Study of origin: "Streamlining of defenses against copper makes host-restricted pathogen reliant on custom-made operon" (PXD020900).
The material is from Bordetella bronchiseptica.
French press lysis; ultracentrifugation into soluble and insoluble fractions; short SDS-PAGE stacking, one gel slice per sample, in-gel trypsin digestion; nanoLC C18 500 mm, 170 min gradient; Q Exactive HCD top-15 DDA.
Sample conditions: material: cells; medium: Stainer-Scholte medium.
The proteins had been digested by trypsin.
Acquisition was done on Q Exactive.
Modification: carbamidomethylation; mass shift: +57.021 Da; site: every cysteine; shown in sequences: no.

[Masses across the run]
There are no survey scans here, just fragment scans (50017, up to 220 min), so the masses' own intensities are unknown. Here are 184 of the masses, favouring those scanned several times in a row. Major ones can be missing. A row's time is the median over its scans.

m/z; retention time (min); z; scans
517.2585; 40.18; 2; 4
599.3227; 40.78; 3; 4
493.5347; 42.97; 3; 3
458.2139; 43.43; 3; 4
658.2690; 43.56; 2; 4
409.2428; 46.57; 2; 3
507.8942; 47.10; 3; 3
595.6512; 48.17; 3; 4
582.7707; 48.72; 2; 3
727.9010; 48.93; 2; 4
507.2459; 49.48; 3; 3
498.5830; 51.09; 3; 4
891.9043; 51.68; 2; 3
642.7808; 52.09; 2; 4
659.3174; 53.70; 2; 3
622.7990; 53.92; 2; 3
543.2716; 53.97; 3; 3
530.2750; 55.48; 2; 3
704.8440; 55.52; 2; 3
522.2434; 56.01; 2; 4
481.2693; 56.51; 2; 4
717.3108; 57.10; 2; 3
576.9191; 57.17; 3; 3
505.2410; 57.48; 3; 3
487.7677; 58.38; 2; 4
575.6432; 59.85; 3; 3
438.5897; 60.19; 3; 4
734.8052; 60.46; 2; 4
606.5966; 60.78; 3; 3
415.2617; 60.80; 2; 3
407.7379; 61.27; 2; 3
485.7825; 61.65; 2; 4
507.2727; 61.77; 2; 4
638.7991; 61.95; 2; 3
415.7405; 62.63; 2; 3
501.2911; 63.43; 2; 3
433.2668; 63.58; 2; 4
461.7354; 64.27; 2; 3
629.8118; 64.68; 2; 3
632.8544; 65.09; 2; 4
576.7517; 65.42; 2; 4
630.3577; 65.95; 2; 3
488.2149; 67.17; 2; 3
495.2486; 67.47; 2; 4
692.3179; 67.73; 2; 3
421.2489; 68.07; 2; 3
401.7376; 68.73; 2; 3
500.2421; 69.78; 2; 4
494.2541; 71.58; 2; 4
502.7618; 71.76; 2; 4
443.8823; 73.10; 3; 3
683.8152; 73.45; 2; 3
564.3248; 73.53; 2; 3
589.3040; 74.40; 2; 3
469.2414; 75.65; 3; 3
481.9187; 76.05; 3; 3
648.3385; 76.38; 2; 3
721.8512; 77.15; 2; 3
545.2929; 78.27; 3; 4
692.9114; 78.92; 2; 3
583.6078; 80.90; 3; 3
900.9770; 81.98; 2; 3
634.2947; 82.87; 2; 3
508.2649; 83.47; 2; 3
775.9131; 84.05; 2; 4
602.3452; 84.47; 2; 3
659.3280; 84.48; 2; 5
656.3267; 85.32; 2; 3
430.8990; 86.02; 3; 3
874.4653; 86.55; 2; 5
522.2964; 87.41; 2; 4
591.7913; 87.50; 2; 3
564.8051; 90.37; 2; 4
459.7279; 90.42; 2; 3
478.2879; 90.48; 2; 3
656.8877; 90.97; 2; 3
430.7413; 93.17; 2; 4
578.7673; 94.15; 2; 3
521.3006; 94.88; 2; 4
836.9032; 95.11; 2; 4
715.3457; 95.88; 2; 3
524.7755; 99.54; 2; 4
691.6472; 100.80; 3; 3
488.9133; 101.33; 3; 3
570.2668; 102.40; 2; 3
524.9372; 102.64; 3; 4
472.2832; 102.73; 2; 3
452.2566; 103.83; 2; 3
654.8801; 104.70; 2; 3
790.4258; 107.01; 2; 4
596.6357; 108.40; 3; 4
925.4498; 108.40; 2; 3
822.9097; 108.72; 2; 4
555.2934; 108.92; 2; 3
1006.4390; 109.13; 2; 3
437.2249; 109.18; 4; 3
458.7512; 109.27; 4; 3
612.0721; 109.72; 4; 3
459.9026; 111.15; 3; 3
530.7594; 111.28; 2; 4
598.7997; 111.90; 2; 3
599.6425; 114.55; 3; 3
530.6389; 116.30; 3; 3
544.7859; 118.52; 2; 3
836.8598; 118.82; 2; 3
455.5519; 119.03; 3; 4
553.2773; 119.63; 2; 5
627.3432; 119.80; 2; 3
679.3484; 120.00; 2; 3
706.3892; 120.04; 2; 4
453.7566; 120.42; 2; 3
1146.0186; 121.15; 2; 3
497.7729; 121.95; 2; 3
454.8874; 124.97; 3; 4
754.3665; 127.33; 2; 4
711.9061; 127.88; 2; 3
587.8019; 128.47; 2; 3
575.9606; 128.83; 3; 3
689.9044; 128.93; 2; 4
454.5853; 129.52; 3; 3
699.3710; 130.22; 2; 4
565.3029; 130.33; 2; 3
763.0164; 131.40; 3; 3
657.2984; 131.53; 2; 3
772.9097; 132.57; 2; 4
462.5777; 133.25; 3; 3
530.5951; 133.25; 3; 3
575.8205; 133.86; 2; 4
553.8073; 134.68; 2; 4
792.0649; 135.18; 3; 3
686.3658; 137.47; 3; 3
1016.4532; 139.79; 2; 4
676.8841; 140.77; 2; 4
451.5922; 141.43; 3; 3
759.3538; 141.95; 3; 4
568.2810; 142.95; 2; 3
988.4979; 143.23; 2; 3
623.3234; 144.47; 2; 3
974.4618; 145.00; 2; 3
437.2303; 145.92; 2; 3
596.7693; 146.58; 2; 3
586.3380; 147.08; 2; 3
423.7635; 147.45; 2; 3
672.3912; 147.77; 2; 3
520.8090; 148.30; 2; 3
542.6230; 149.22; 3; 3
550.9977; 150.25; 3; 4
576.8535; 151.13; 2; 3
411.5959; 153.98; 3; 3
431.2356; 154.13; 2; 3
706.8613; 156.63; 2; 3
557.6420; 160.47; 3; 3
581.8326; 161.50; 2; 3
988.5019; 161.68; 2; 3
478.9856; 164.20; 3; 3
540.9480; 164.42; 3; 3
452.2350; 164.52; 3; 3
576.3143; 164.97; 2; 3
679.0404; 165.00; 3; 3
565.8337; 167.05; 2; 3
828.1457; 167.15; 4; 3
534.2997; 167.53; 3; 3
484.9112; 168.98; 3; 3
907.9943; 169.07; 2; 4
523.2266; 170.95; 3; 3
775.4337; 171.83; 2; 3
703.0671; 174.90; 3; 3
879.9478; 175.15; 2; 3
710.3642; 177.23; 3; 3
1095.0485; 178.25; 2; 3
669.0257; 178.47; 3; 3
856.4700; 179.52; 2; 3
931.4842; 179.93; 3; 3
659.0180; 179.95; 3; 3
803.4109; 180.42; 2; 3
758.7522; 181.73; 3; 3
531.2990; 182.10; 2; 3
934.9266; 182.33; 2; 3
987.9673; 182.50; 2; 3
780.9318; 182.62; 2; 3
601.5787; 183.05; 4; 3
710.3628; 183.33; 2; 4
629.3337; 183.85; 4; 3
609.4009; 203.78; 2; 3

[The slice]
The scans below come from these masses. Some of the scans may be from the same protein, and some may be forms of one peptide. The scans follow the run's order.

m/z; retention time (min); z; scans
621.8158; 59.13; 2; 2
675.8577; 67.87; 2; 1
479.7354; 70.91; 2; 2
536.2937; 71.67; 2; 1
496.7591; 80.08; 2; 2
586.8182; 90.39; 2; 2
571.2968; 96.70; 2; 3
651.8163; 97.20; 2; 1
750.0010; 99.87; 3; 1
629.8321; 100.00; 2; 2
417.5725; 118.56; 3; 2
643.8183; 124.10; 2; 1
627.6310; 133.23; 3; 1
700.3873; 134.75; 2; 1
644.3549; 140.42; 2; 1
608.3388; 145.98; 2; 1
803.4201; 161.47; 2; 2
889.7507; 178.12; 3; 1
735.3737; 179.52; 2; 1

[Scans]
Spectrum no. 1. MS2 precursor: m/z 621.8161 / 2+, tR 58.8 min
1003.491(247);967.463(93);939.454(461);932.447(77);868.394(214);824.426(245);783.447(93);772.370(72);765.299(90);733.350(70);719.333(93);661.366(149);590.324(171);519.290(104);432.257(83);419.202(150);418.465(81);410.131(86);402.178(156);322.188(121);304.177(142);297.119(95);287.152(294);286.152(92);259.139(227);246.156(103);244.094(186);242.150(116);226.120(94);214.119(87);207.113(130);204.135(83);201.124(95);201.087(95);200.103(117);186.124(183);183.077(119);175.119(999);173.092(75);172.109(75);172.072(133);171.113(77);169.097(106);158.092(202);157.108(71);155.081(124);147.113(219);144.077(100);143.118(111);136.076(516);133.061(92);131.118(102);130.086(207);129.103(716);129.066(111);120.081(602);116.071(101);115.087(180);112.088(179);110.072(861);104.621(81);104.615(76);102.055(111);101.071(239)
Possible sequences:
  FRDYAASGVTR 99%
Peak labels: y1 +R 175.119, y4 +GVT 432.257, y5 +S 519.290, y6 +A 590.324, y7 +A 661.366, y8 +Y 824.426, y9 +D 939.454, b2 +FR 304.177, b3 +D 419.202, b8 868.394, b9 +V 967.463, y1-H2O 157.108, y1-NH3 158.092, y2-NH3 259.139, b2-NH3 287.152, b3-NH3 402.178, internal-VT 201.124, imm. R-NH3 112.088, imm. F 120.081, imm. Y 136.076

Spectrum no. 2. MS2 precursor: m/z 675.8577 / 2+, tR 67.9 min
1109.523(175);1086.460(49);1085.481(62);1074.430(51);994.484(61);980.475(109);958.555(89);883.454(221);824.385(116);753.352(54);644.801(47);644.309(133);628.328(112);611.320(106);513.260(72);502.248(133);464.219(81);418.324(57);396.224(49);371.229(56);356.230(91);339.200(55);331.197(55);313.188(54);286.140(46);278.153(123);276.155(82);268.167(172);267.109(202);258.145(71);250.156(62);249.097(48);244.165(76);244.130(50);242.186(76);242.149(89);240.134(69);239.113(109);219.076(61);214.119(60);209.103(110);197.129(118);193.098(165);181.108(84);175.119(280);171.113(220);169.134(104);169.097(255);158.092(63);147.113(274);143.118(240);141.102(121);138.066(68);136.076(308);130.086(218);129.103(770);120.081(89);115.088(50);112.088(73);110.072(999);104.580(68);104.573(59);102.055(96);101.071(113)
Possible sequences:
  LKEGVAASSFGER 90%
Peak labels: y1 +R 175.119, y7 753.352, y8 +A 824.385, y10 +GV 980.475, y11 +E 1109.523, b2 +LK 242.186, b3 +E 371.229, y1-NH3 158.092, imm. E 102.055, imm. R-NH3 112.088, imm. F 120.081

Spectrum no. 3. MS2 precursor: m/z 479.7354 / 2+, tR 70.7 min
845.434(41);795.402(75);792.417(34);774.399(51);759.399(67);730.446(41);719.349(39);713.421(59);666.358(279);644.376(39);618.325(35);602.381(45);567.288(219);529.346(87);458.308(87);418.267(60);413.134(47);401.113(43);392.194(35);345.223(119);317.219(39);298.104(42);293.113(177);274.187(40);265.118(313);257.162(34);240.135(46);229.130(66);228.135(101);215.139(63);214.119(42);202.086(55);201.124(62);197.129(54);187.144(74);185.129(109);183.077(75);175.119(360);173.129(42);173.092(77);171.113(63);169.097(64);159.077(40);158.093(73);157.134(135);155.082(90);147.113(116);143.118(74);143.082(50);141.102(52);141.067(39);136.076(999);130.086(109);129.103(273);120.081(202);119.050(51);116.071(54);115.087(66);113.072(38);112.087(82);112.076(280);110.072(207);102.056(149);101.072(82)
Possible sequences:
  YEVSAYAR 99%
Peak labels: y1 +R 175.119, y5 567.288, y6 +V 666.358, y7 +E 795.402, b2 +YE 293.113, y1-NH3 158.093, y2-NH3 229.130, y3-NH3 392.194, a2 265.118, imm. E 102.056, imm. R-NH3 112.087, imm. Y 136.076

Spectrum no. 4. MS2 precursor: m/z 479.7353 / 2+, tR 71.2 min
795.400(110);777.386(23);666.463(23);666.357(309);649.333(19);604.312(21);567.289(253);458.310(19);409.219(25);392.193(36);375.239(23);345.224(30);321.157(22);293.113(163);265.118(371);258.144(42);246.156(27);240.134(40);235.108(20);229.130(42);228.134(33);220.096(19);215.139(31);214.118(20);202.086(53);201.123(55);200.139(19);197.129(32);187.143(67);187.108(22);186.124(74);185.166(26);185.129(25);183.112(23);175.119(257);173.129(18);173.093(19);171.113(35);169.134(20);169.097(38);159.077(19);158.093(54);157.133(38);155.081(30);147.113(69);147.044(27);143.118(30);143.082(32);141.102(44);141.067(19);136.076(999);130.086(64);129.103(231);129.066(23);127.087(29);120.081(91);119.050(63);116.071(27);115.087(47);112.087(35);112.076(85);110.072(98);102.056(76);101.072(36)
The same precursor as scan 3. The peaks in common include that scan's b2, y1, y5, y6 and y7.
Possible sequences:
  YEVSAYAR 99%
Peak labels: y1 +R 175.119, y2 +A 246.156, y3 +Y 409.219, y5 +SA 567.289, y6 +V 666.357, y7 +E 795.400, b2 +YE 293.113, y1-NH3 158.093, y2-NH3 229.130, y3-NH3 392.193, y6-NH3 649.333, y7-H2O 777.386, a2 265.118, internal-SA-H2O 141.067, internal-SA 159.077, internal-VS-H2O 169.097, internal-VS 187.108, internal-AY 235.108, internal-VSA-H2O 240.134, internal-VSA 258.144, imm. E 102.056, imm. R-NH3 112.087, imm. Y 136.076

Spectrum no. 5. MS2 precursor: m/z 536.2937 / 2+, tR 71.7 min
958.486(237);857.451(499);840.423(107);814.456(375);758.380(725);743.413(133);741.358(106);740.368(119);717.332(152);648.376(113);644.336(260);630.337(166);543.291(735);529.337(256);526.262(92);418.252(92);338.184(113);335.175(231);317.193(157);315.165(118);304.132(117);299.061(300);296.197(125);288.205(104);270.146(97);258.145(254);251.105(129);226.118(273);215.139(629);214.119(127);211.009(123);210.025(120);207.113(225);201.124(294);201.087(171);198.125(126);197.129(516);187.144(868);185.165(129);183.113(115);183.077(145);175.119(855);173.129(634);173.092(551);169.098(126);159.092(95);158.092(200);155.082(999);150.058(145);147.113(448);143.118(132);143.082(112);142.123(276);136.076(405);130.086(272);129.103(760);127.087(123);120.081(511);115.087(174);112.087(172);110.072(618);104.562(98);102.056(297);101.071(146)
Possible sequences:
  ITVNTPEAAR 99%
Peak labels: y1 +R 175.119, y3 +AA 317.193, y5 +PE 543.291, y6 +T 644.336, y7 +N 758.380, y8 +V 857.451, b2 +IT 215.139, y1-NH3 158.092, y5-NH3 526.262, y7-H2O 740.368, y7-NH3 741.358, y8-NH3 840.423, b2-H2O 197.129, b3-H2O 296.197, a2 187.144, internal-TVN 315.165, imm. E 102.056, imm. R-NH3 112.087

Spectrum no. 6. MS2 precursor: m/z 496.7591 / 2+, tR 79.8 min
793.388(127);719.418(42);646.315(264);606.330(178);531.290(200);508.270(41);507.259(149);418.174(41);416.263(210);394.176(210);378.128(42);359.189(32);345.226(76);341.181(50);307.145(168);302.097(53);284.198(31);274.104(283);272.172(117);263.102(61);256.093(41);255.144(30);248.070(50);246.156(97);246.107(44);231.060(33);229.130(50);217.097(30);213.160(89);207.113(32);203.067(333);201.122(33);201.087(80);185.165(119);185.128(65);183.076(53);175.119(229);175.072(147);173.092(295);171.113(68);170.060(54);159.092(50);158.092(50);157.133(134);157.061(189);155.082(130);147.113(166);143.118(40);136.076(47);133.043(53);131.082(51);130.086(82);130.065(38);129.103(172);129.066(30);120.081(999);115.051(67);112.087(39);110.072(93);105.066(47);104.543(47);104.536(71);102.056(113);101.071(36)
Possible sequences:
  SDAIVLSCK 99%
Peak labels: y1 +K 147.113, y2 +C 307.145, y3 +S 394.176, y4 +L 507.259, y5 +V 606.330, y6 +I 719.418, b2 +SD 203.067, b3 +A 274.104, y1-H2O 129.103, y1-NH3 130.086, b3-H2O 256.093, a2 175.072, a3 246.107, internal-AIV 284.198, imm. C(cam) 133.043
Likely also present: EAFDDAVAR (2+), giving y1 175.119, b2 201.087, y2 246.156, y3 345.226, y4 416.263, y5 531.290, y6 646.315, y7 793.388

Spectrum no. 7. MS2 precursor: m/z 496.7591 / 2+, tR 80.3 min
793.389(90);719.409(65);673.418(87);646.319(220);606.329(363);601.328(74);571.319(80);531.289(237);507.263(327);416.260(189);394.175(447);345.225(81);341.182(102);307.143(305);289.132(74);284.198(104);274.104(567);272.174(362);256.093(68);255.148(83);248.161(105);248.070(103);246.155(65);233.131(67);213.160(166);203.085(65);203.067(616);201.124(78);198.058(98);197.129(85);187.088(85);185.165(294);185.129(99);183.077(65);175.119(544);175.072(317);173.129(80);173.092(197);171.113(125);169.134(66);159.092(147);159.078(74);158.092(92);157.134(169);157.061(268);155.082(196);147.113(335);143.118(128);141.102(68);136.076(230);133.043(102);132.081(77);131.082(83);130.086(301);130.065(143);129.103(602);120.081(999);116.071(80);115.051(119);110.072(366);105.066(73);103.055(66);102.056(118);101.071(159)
Same precursor as scan 6. Shared peaks include scan 6's b2, b3, y1, y2, y3, y4, y5 and y6.
Possible sequences:
  SDAIVLSCK 99%
Peak labels: y1 +K 147.113, y2 +C 307.143, y3 +S 394.175, y4 +L 507.263, y5 +V 606.329, y6 +I 719.409, b2 +SD 203.067, b3 +A 274.104, y1-H2O 129.103, y1-NH3 130.086, y2-H2O 289.132, b3-H2O 256.093, a2 175.072, internal-AIV 284.198, imm. C(cam) 133.043

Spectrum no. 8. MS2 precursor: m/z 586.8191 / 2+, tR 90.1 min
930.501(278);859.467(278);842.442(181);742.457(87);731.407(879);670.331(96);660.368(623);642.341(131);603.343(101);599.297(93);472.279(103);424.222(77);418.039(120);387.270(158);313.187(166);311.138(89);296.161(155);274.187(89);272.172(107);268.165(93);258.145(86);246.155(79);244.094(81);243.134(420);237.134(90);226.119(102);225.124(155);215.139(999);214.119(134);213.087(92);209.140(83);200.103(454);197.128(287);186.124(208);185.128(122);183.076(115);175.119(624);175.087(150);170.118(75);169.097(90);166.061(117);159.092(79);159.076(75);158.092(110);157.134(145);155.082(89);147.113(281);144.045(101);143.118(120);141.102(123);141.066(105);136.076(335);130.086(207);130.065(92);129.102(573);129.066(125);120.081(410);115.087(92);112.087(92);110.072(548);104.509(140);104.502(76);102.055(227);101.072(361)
Possible sequences:
  ELAQAGSEIVR 99%
Peak labels: y1 +R 175.119, y2 +V 274.187, y3 +I 387.270, y5 +SE 603.343, y6 +G 660.368, y7 +A 731.407, y8 +Q 859.467, y9 +A 930.501, b2 +EL 243.134, y1-NH3 158.092, y8-NH3 842.442, b2-H2O 225.124, b3-H2O 296.161, b4-H2O 424.222, a1 102.055, a2 215.139, internal-AG 129.066, internal-LA-CO 157.134, internal-LA 185.128, internal-AQ 200.103, internal-LAQ 313.187, imm. Q 101.072, imm. R-NH3 112.087

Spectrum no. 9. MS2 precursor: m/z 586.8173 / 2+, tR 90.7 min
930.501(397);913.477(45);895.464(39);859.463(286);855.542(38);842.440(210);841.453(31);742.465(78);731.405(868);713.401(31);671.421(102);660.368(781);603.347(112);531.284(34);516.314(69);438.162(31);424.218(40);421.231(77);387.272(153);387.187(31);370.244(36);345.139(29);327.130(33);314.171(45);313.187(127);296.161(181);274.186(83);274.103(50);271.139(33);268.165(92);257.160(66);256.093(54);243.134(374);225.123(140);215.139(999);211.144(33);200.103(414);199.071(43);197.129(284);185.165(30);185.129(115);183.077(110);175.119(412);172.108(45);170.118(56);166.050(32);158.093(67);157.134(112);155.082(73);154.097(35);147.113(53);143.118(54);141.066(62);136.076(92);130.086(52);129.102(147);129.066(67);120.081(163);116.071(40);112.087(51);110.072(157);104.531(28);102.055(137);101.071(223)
Same precursor as scan 8. Shared peaks include scan 8's y1, y2, y3, y5, y6, y7, y8 and y9.
Possible sequences:
  ELAQAGSEIVR 99%
Peak labels: y1 +R 175.119, y2 +V 274.186, y3 +I 387.272, y4 +E 516.314, y5 +S 603.347, y6 +G 660.368, y7 +A 731.405, y8 +Q 859.463, y9 +A 930.501, b2 +EL 243.134, b3 +A 314.171, y1-NH3 158.093, y2-NH3 257.160, y3-NH3 370.244, y7-H2O 713.401, y8-H2O 841.453, y8-NH3 842.440, y8-H2O^2 421.231, y9-NH3 913.477, b2-H2O 225.123, b3-H2O 296.161, b4-H2O 424.218, a1 102.055, a2 215.139, internal-AG 129.066, internal-LA-CO 157.134, internal-AQ-CO 172.108, internal-LA 185.129, internal-AQ 200.103, internal-GSE-H2O 256.093, internal-AQA 271.139, internal-GSE 274.103, internal-LAQ 313.187, internal-AGSE 345.139, internal-GSEI 387.187, imm. Q 101.071, imm. R-NH3 112.087

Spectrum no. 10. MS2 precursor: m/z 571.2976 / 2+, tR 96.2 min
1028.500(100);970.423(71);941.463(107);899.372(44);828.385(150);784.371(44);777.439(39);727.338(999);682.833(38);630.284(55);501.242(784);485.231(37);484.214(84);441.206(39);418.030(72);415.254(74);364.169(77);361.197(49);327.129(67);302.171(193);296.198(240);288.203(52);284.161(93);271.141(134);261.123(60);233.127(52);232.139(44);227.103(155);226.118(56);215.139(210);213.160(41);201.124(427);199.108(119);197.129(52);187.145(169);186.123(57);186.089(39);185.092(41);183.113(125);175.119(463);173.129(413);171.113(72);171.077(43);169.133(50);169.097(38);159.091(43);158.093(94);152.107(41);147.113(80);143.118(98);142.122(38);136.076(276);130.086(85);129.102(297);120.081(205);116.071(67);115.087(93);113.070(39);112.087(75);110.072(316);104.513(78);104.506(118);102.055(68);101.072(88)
Possible sequences:
  ISLTPEPGGDR 99%
Peak labels: y1 +R 175.119, y5 501.242, y6 +E 630.284, y7 +P 727.338, y7^2 364.169, y8 +T 828.385, y9 +L 941.463, y10 +S 1028.500, b2 +IS 201.124, b4 +LT 415.254, y1-NH3 158.093, y5-NH3 484.214, b2-H2O 183.113, b3-H2O 296.198, a2 173.129, internal-TP-CO 171.113, internal-LT-CO 187.145, internal-LT-H2O 197.129, internal-TP 199.108, internal-LT 215.139, internal-PE 227.103, internal-SLT-H2O 284.161, internal-SLT 302.171, internal-PGGD 327.129, imm. E 102.055, imm. R-NH3 112.087

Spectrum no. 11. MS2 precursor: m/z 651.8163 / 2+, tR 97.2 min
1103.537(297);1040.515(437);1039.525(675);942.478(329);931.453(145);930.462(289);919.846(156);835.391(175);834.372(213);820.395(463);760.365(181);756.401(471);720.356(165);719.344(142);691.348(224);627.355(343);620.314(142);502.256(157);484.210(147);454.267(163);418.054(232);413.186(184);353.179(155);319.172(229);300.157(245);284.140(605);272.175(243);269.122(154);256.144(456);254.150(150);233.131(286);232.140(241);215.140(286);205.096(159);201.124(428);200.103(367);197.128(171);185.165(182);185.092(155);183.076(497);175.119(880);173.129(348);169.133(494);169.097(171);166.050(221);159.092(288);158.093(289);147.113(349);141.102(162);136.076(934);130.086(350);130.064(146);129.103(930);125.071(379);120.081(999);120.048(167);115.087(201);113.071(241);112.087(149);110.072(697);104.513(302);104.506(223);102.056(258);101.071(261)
Possible sequences:
  AQPWEAQAVM[Oxidation]R 99%
Peak labels: y1 +R 175.119, y5 620.314, y6 +A 691.348, y7 +E 820.395, y9 +PW 1103.537, b2 +AQ 200.103, y1-NH3 158.093, y6-CH4SO 627.355, y7-CH4SO 756.401, y8-CH4SO 942.478, y9-CH4SO 1039.525, b2-NH3 183.076, imm. Q 101.071, imm. E 102.056, imm. R-NH3 112.087, imm. W 159.092

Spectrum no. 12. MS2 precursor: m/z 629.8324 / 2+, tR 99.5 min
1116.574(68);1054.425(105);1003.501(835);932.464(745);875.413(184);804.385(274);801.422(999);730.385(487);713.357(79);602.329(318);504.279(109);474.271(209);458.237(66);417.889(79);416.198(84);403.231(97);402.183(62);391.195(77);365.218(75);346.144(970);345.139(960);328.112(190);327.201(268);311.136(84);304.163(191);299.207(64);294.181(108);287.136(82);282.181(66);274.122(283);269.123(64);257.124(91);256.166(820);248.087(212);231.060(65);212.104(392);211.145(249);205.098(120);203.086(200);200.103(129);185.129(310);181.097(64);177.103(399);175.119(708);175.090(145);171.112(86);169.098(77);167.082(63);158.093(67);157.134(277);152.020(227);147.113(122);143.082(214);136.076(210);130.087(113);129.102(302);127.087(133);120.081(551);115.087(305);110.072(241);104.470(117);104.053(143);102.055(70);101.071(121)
Possible sequences:
  AAIAMAQQAVER 99%
Peak labels: y1 +R 175.119, y2 +E 304.163, y3 +V 403.231, y4 +A 474.271, y5 +Q 602.329, y6 +Q 730.385, y7 +A 801.422, y8 +M 932.464, y9 +A 1003.501, b2 +AA 143.082, b3 +I 256.166, b4 +A 327.201, y1-NH3 158.093, y2-NH3 287.136, y6-NH3 713.357, a2 115.087, a4 299.207, internal-AI-CO 157.134, internal-AV 171.112, internal-AM-CO 175.090, internal-AI 185.129, internal-AQ 200.103, internal-AM 203.086, internal-QQ 257.124, internal-AMA 274.122, internal-AMAQ 402.183, imm. Q 101.071, imm. E 102.055, imm. M 104.053

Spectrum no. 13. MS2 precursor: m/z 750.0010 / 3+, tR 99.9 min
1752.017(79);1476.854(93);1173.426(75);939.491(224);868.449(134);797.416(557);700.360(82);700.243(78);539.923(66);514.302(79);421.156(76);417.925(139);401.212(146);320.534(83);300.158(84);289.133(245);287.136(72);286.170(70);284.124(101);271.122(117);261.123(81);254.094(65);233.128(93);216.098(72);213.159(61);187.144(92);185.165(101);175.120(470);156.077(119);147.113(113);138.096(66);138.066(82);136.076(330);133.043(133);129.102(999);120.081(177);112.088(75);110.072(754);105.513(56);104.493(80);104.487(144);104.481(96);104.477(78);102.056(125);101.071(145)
Possible sequences:
  KCPYCDFNSHAAPGEIPER 90%
Peak labels: y1 +R 175.120, y3 +PE 401.212, y4 +I 514.302, y6 +GE 700.360, y7 +P 797.416, y8 +A 868.449, y9 +A 939.491, b2 +KC 289.133, y2-NH3 287.136, b2-H2O 271.122, internal-PY-CO 233.128, internal-PY 261.123, internal-PGE 284.124, internal-GEI 300.158, internal-CPY 421.156, imm. E 102.056, imm. H 110.072, imm. R-NH3 112.088, imm. F 120.081, imm. C(cam) 133.043, imm. Y 136.076

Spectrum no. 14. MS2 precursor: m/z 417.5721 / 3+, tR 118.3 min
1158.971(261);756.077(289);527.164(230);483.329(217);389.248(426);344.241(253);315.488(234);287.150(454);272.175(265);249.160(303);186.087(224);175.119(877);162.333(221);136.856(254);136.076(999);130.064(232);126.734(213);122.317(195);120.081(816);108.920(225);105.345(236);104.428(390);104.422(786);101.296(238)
Possible sequences: unknown

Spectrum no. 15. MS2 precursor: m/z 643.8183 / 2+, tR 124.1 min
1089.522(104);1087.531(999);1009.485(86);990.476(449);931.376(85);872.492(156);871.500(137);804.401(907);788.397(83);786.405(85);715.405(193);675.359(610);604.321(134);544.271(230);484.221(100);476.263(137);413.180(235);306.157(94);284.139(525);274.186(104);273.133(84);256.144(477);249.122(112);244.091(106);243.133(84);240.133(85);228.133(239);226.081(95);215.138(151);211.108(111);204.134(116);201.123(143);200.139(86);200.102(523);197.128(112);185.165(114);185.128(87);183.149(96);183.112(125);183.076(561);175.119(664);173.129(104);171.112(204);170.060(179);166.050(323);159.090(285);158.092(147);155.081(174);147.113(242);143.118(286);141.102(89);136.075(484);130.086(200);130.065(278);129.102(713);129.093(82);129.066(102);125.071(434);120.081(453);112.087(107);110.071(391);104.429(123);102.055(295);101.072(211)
Against scan 11, this peptide measures about 16.00 Da lighter. Shared peaks include scan 11's b2 and y1. Shifted by that mass: scan 11's y5 to 604.321, y6 to 675.359, y7 to 804.401, y9 to 1087.531.
Possible sequences:
  AQPWEAQAVMR 99%
Peak labels: y1 +R 175.119, y2 +M 306.157, y4 +AV 476.263, y5 +Q 604.321, y6 +A 675.359, y7 +E 804.401, y8 +W 990.476, y9 +P 1087.531, y9^2 544.271, b2 +AQ 200.102, y1-NH3 158.092, b2-NH3 183.076, internal-PWE 413.180, internal-PWEA 484.221, imm. Q 101.072, imm. E 102.055, imm. R-NH3 112.087, imm. W 159.090

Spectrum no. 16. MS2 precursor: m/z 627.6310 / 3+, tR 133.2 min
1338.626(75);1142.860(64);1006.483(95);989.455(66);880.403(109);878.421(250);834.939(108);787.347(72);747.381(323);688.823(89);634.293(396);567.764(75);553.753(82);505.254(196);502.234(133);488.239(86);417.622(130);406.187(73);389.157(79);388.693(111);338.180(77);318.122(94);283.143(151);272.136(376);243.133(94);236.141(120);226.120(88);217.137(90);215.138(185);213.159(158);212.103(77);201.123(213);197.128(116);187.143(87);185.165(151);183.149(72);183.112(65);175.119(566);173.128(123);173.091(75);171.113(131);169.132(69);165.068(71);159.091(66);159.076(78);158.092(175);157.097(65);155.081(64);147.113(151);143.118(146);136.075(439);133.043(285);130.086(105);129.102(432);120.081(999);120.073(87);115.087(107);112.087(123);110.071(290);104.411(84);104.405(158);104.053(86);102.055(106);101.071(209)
Possible sequences:
  RRDDNFAQMIEVACR 99%
Peak labels: y1 +R 175.119, y3 +AC 406.187, y4 +V 505.254, y5 +E 634.293, y6 +I 747.381, y7 +M 878.421, y8 +Q 1006.483, y11 +NFA 1338.626, b4^2 272.136, b8^2 502.234, b9^2 +M 567.764, b11^2 +IE 688.823, y1-NH3 158.092, y2-NH3 318.122, y3-NH3 389.157, y8-NH3 989.455, b6-NH3 787.347, internal-VA-CO 143.118, internal-VA 171.113, internal-IE-CO 215.138, internal-IE 243.133, imm. Q 101.071, imm. E 102.055, imm. M 104.053, imm. R-NH3 112.087, imm. F 120.081, imm. C(cam) 133.043

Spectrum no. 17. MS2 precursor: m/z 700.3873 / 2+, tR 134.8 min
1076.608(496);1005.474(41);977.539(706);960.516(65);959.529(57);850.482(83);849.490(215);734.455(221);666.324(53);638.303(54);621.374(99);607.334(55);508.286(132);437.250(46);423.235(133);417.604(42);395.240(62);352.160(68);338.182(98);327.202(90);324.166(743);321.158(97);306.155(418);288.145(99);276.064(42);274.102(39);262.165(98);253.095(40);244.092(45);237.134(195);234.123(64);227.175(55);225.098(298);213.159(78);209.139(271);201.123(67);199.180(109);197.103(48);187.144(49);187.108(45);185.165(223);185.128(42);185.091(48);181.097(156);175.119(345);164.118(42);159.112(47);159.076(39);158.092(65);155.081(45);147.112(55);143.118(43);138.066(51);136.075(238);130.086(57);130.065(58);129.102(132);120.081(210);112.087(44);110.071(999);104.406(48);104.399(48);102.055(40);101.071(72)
Possible sequences:
  VSHVQDLIAVYR 99%
Peak labels: y1 +R 175.119, y2 +Y 338.182, y3 +V 437.250, y4 +A 508.286, y5 +I 621.374, y6 +L 734.455, y7 +D 849.490, y8 +Q 977.539, y9 +V 1076.608, y10^2 +H 607.334, b2 +VS 187.108, b3 +H 324.166, b4 +V 423.235, b6 +QD 666.324, y1-NH3 158.092, y2-NH3 321.158, y8-H2O 959.529, y8-NH3 960.516, b3-H2O 306.155, a2 159.112, a4 395.240, internal-IA 185.128, internal-SH-CO 197.103, internal-LI-CO 199.180, internal-HV-CO 209.139, internal-SH 225.098, internal-LI 227.175, internal-HV 237.134, internal-QD 244.092, imm. Q 101.071, imm. H 110.071, imm. R-NH3 112.087, imm. Y 136.075

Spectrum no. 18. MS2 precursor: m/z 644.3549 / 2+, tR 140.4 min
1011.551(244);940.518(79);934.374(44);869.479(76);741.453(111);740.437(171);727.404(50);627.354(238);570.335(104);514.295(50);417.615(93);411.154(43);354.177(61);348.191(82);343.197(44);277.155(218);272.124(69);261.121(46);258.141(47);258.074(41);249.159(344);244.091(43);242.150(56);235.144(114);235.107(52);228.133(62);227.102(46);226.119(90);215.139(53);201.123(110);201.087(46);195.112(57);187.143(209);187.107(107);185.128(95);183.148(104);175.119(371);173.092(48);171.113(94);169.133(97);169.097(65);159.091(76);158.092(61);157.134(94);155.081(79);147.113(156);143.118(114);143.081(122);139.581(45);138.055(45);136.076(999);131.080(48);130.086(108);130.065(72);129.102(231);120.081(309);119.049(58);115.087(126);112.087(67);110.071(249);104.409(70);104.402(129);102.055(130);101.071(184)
Possible sequences:
  YLAAELGPQGIR 99%
Peak labels: y1 +R 175.119, y5 570.335, y6 +G 627.354, y7 +L 740.437, y8 +E 869.479, y9 +A 940.518, y10 +A 1011.551, b2 +YL 277.155, b3 +A 348.191, y1-NH3 158.092, a2 249.159, internal-AAE 272.124, imm. Q 101.071, imm. E 102.055, imm. R-NH3 112.087, imm. Y 136.076

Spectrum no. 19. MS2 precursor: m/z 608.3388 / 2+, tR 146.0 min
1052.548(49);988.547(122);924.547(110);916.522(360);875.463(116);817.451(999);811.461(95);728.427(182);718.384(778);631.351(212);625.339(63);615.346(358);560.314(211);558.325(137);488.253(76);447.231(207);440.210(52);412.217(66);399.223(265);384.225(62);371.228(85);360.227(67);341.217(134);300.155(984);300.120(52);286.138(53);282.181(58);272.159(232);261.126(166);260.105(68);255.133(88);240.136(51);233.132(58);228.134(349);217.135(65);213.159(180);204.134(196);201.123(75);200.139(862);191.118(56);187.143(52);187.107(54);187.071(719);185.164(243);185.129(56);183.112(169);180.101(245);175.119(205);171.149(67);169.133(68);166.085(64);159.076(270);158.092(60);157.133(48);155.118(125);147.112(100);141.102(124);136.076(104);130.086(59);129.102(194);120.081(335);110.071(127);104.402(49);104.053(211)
Possible sequences:
  DALVVSAISNAR 99%
Peak labels: y1 +R 175.119, y4 +SNA 447.231, y5 +I 560.314, y6 +A 631.351, y7 +S 718.384, y8 +V 817.451, y9 +V 916.522, b2 +DA 187.071, b3 +L 300.155, b4 +V 399.223, y1-NH3 158.092, a2 159.076, a3 272.159, a4 371.228, internal-AL-CO 157.133, internal-IS-H2O 183.112, internal-AL 185.129, internal-LV-CO 185.164, internal-VS 187.107, internal-IS 201.123, internal-LV 213.159

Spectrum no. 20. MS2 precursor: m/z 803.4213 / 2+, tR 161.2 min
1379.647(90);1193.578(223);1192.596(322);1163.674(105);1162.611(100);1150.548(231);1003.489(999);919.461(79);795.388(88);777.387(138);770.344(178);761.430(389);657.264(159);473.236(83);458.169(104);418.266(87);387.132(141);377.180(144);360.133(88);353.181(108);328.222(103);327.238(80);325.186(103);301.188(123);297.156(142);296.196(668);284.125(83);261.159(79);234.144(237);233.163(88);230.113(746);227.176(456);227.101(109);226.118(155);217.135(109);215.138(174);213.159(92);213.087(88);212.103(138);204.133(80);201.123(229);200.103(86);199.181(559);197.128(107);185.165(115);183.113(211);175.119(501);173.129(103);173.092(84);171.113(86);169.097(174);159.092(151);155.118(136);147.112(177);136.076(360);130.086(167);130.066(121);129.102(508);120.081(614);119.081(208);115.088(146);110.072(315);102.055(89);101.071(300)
Possible sequences:
  LLTQFPECAQALSK 99%
Peak labels: y1 +K 147.112, y2 +S 234.144, y4 +AL 418.266, y7 +CAQ 777.387, y9 +PE 1003.489, y10 +F 1150.548, y12 +TQ 1379.647, b2 +LL 227.176, b3 +T 328.222, y1-H2O 129.102, y1-NH3 130.086, a2 199.181, internal-CAQ 360.133, internal-TQF 377.180, internal-PEC 387.132, internal-PECA 458.169, internal-PECAQA 657.264, imm. Q 101.071, imm. E 102.055, imm. F 120.081

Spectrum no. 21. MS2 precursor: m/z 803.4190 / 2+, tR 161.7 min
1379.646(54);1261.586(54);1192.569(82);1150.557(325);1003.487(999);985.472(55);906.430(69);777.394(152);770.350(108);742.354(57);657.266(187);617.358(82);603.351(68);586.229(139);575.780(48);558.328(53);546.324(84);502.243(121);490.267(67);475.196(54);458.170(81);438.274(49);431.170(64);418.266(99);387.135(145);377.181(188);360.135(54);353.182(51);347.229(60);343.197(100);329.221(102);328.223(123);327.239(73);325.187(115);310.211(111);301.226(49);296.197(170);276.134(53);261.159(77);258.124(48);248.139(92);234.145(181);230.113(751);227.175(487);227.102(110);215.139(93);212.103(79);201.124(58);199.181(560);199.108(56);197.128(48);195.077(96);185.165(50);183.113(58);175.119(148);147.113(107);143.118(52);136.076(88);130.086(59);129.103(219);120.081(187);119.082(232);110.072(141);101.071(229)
Same precursor as scan 20. Shared peaks include scan 20's b2, b3, y1, y2, y4, y7, y9 and y10.
Possible sequences:
  LLTQFPECAQALSK 99%
Peak labels: y1 +K 147.113, y2 +S 234.145, y3 +L 347.229, y4 +A 418.266, y5 +Q 546.324, y6 +A 617.358, y7 +C 777.394, y8 +E 906.430, y9 +P 1003.487, y9^2 502.243, y10 +F 1150.557, y10^2 575.780, b2 +LL 227.175, b3 +T 328.223, b5 +QF 603.351, y1-H2O 129.103, y1-NH3 130.086, y3-H2O 329.221, y9-H2O 985.472, y11-NH3 1261.586, b3-H2O 310.211, b4-H2O 438.274, a2 199.181, internal-LS-H2O 183.113, internal-LT-H2O 197.128, internal-PE-CO 199.108, internal-LS 201.124, internal-TQ-H2O 212.103, internal-LT 215.139, internal-PE 227.102, internal-TQ 230.113, internal-QF-CO 248.139, internal-QF 276.134, internal-LTQ-H2O 325.187, internal-LTQ 343.197, internal-CAQ 360.135, internal-TQF 377.181, internal-PEC 387.135, internal-CAQA 431.170, internal-PECA 458.170, internal-LTQF 490.267, internal-PECAQ 586.229, internal-PECAQA 657.266, imm. Q 101.071, imm. F 120.081

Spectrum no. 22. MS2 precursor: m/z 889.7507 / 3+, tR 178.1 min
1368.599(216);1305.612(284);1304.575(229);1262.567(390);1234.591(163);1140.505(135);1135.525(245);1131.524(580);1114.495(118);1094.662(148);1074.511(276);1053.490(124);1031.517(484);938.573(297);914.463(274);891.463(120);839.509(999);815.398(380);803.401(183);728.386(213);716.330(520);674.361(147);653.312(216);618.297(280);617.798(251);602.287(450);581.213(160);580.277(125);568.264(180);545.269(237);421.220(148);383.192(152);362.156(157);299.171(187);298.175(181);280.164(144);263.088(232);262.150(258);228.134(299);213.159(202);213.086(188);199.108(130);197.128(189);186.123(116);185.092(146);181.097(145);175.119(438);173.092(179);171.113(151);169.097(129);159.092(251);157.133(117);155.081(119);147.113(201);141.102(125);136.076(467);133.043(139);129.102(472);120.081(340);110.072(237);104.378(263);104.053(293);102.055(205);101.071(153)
Possible sequences:
  TRYPGVESMNVAVMGCVVNGPGESR with an M+1 precursor 99%
Peak labels: y1 +R 175.119, y2 +S 262.150, y5 +PGE 545.269, y6 +G 602.287, y7 +N 716.330, y8 +V 815.398, y9 +V 914.463, y10 +C 1074.511, y11 +G 1131.524, y12 +M 1262.567, b3 +TRY 421.220, b6 +PGV 674.361, b7 +E 803.401, b10 +SMN 1135.525, b10^2 568.264, b11 +V 1234.591, b11^2 617.798, b12 +A 1305.612, b12^2 653.312, y11-NH3 1114.495, internal-PG 155.081, internal-VA 171.113, internal-PGVE 383.192, imm. E 102.055, imm. M 104.053, imm. C(cam) 133.043, imm. Y 136.076, b11^2 13C 618.297

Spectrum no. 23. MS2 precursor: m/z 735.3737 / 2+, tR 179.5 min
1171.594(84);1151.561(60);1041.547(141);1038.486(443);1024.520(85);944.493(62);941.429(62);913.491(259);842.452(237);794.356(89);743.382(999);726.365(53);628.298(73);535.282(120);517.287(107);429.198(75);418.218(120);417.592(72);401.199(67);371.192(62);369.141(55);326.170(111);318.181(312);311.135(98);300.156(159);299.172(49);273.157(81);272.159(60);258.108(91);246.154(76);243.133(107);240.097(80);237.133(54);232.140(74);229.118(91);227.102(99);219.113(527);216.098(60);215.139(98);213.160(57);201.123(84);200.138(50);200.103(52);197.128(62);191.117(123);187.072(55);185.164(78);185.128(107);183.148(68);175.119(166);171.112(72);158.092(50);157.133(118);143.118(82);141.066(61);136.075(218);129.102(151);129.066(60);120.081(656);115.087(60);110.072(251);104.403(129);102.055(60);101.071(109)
Possible sequences:
  ADLEQAVPEVWGR 99%
Peak labels: y1 +R 175.119, y2 +G 232.140, y3 +W 418.218, y4 +V 517.287, y6 +PE 743.382, y7 +V 842.452, y8 +A 913.491, y9 +Q 1041.547, b2 +AD 187.072, b3 +L 300.156, b4 +E 429.198, b6 +QA 628.298, y1-NH3 158.092, y9-NH3 1024.520, a3 272.159, parent-H2O^2 726.365, internal-QAV 299.172, internal-VPE 326.170, internal-LEQ 371.192, imm. Q 101.071, imm. E 102.055

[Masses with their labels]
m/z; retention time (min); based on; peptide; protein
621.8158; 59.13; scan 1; FRDYAASGVTR; Heme chaperone HemW (A0ABR4RJT1)
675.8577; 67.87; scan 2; LKEGVAASSFGER; Heme chaperone HemW (A0ABR4RJT1)
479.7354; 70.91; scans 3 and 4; YEVSAYAR; Heme chaperone HemW (A0ABR4RJT1)
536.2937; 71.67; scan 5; ITVNTPEAAR; ispG
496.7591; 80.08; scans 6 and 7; SDAIVLSCK; ispG
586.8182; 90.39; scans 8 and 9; ELAQAGSEIVR; ispG
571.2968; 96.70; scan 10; ISLTPEPGGDR; ispG
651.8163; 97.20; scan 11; AQPWEAQAVM[Oxidation]R; ispG
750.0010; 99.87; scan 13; KCPYCDFNSHAAPGEIPER; Heme chaperone HemW (A0ABR4RJT1)
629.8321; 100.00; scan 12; AAIAMAQQAVER; Heme chaperone HemW (A0ABR4RJT1)
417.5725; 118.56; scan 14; not assigned; -
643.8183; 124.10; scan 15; AQPWEAQAVMR; ispG
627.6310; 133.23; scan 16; RRDDNFAQMIEVACR; ispG
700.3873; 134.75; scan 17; VSHVQDLIAVYR; ispG
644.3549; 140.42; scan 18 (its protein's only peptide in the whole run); YLAAELGPQGIR; Enoyl-[acyl-carrier-protein] reductase [NADH] (A0ABR4R8J0) (rests on one peptide)
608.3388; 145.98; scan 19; DALVVSAISNAR; ispG
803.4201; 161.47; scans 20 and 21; LLTQFPECAQALSK; ispG
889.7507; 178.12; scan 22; TRYPGVESMNVAVMGCVVNGPGESR with an M+1 precursor; ispG
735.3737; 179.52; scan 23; ADLEQAVPEVWGR; Heme chaperone HemW (A0ABR4RJT1)

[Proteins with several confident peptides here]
- Scans 1, 2, 3, 4, 12, 13 and 23: 6 peptides of Heme chaperone HemW (L490_2772, A0ABR4RJT1). These scans cover residues 45-63, 71-83, 136-146, 173-184, 261-268 and 348-360 of its 406 residues.
- Scans 5, 6, 7, 8, 9, 10, 11, 15, 16, 17, 19, 20, 21 and 22: 10 peptides of 4-hydroxy-3-methylbut-2-en-1-yl diphosphate synthase (flavodoxin) (ispG, Q7WHN0). These scans cover residues 69-89, 118-131, 144-158, 188-210, 219-239, 284-294 and 351-375 of its 433 residues.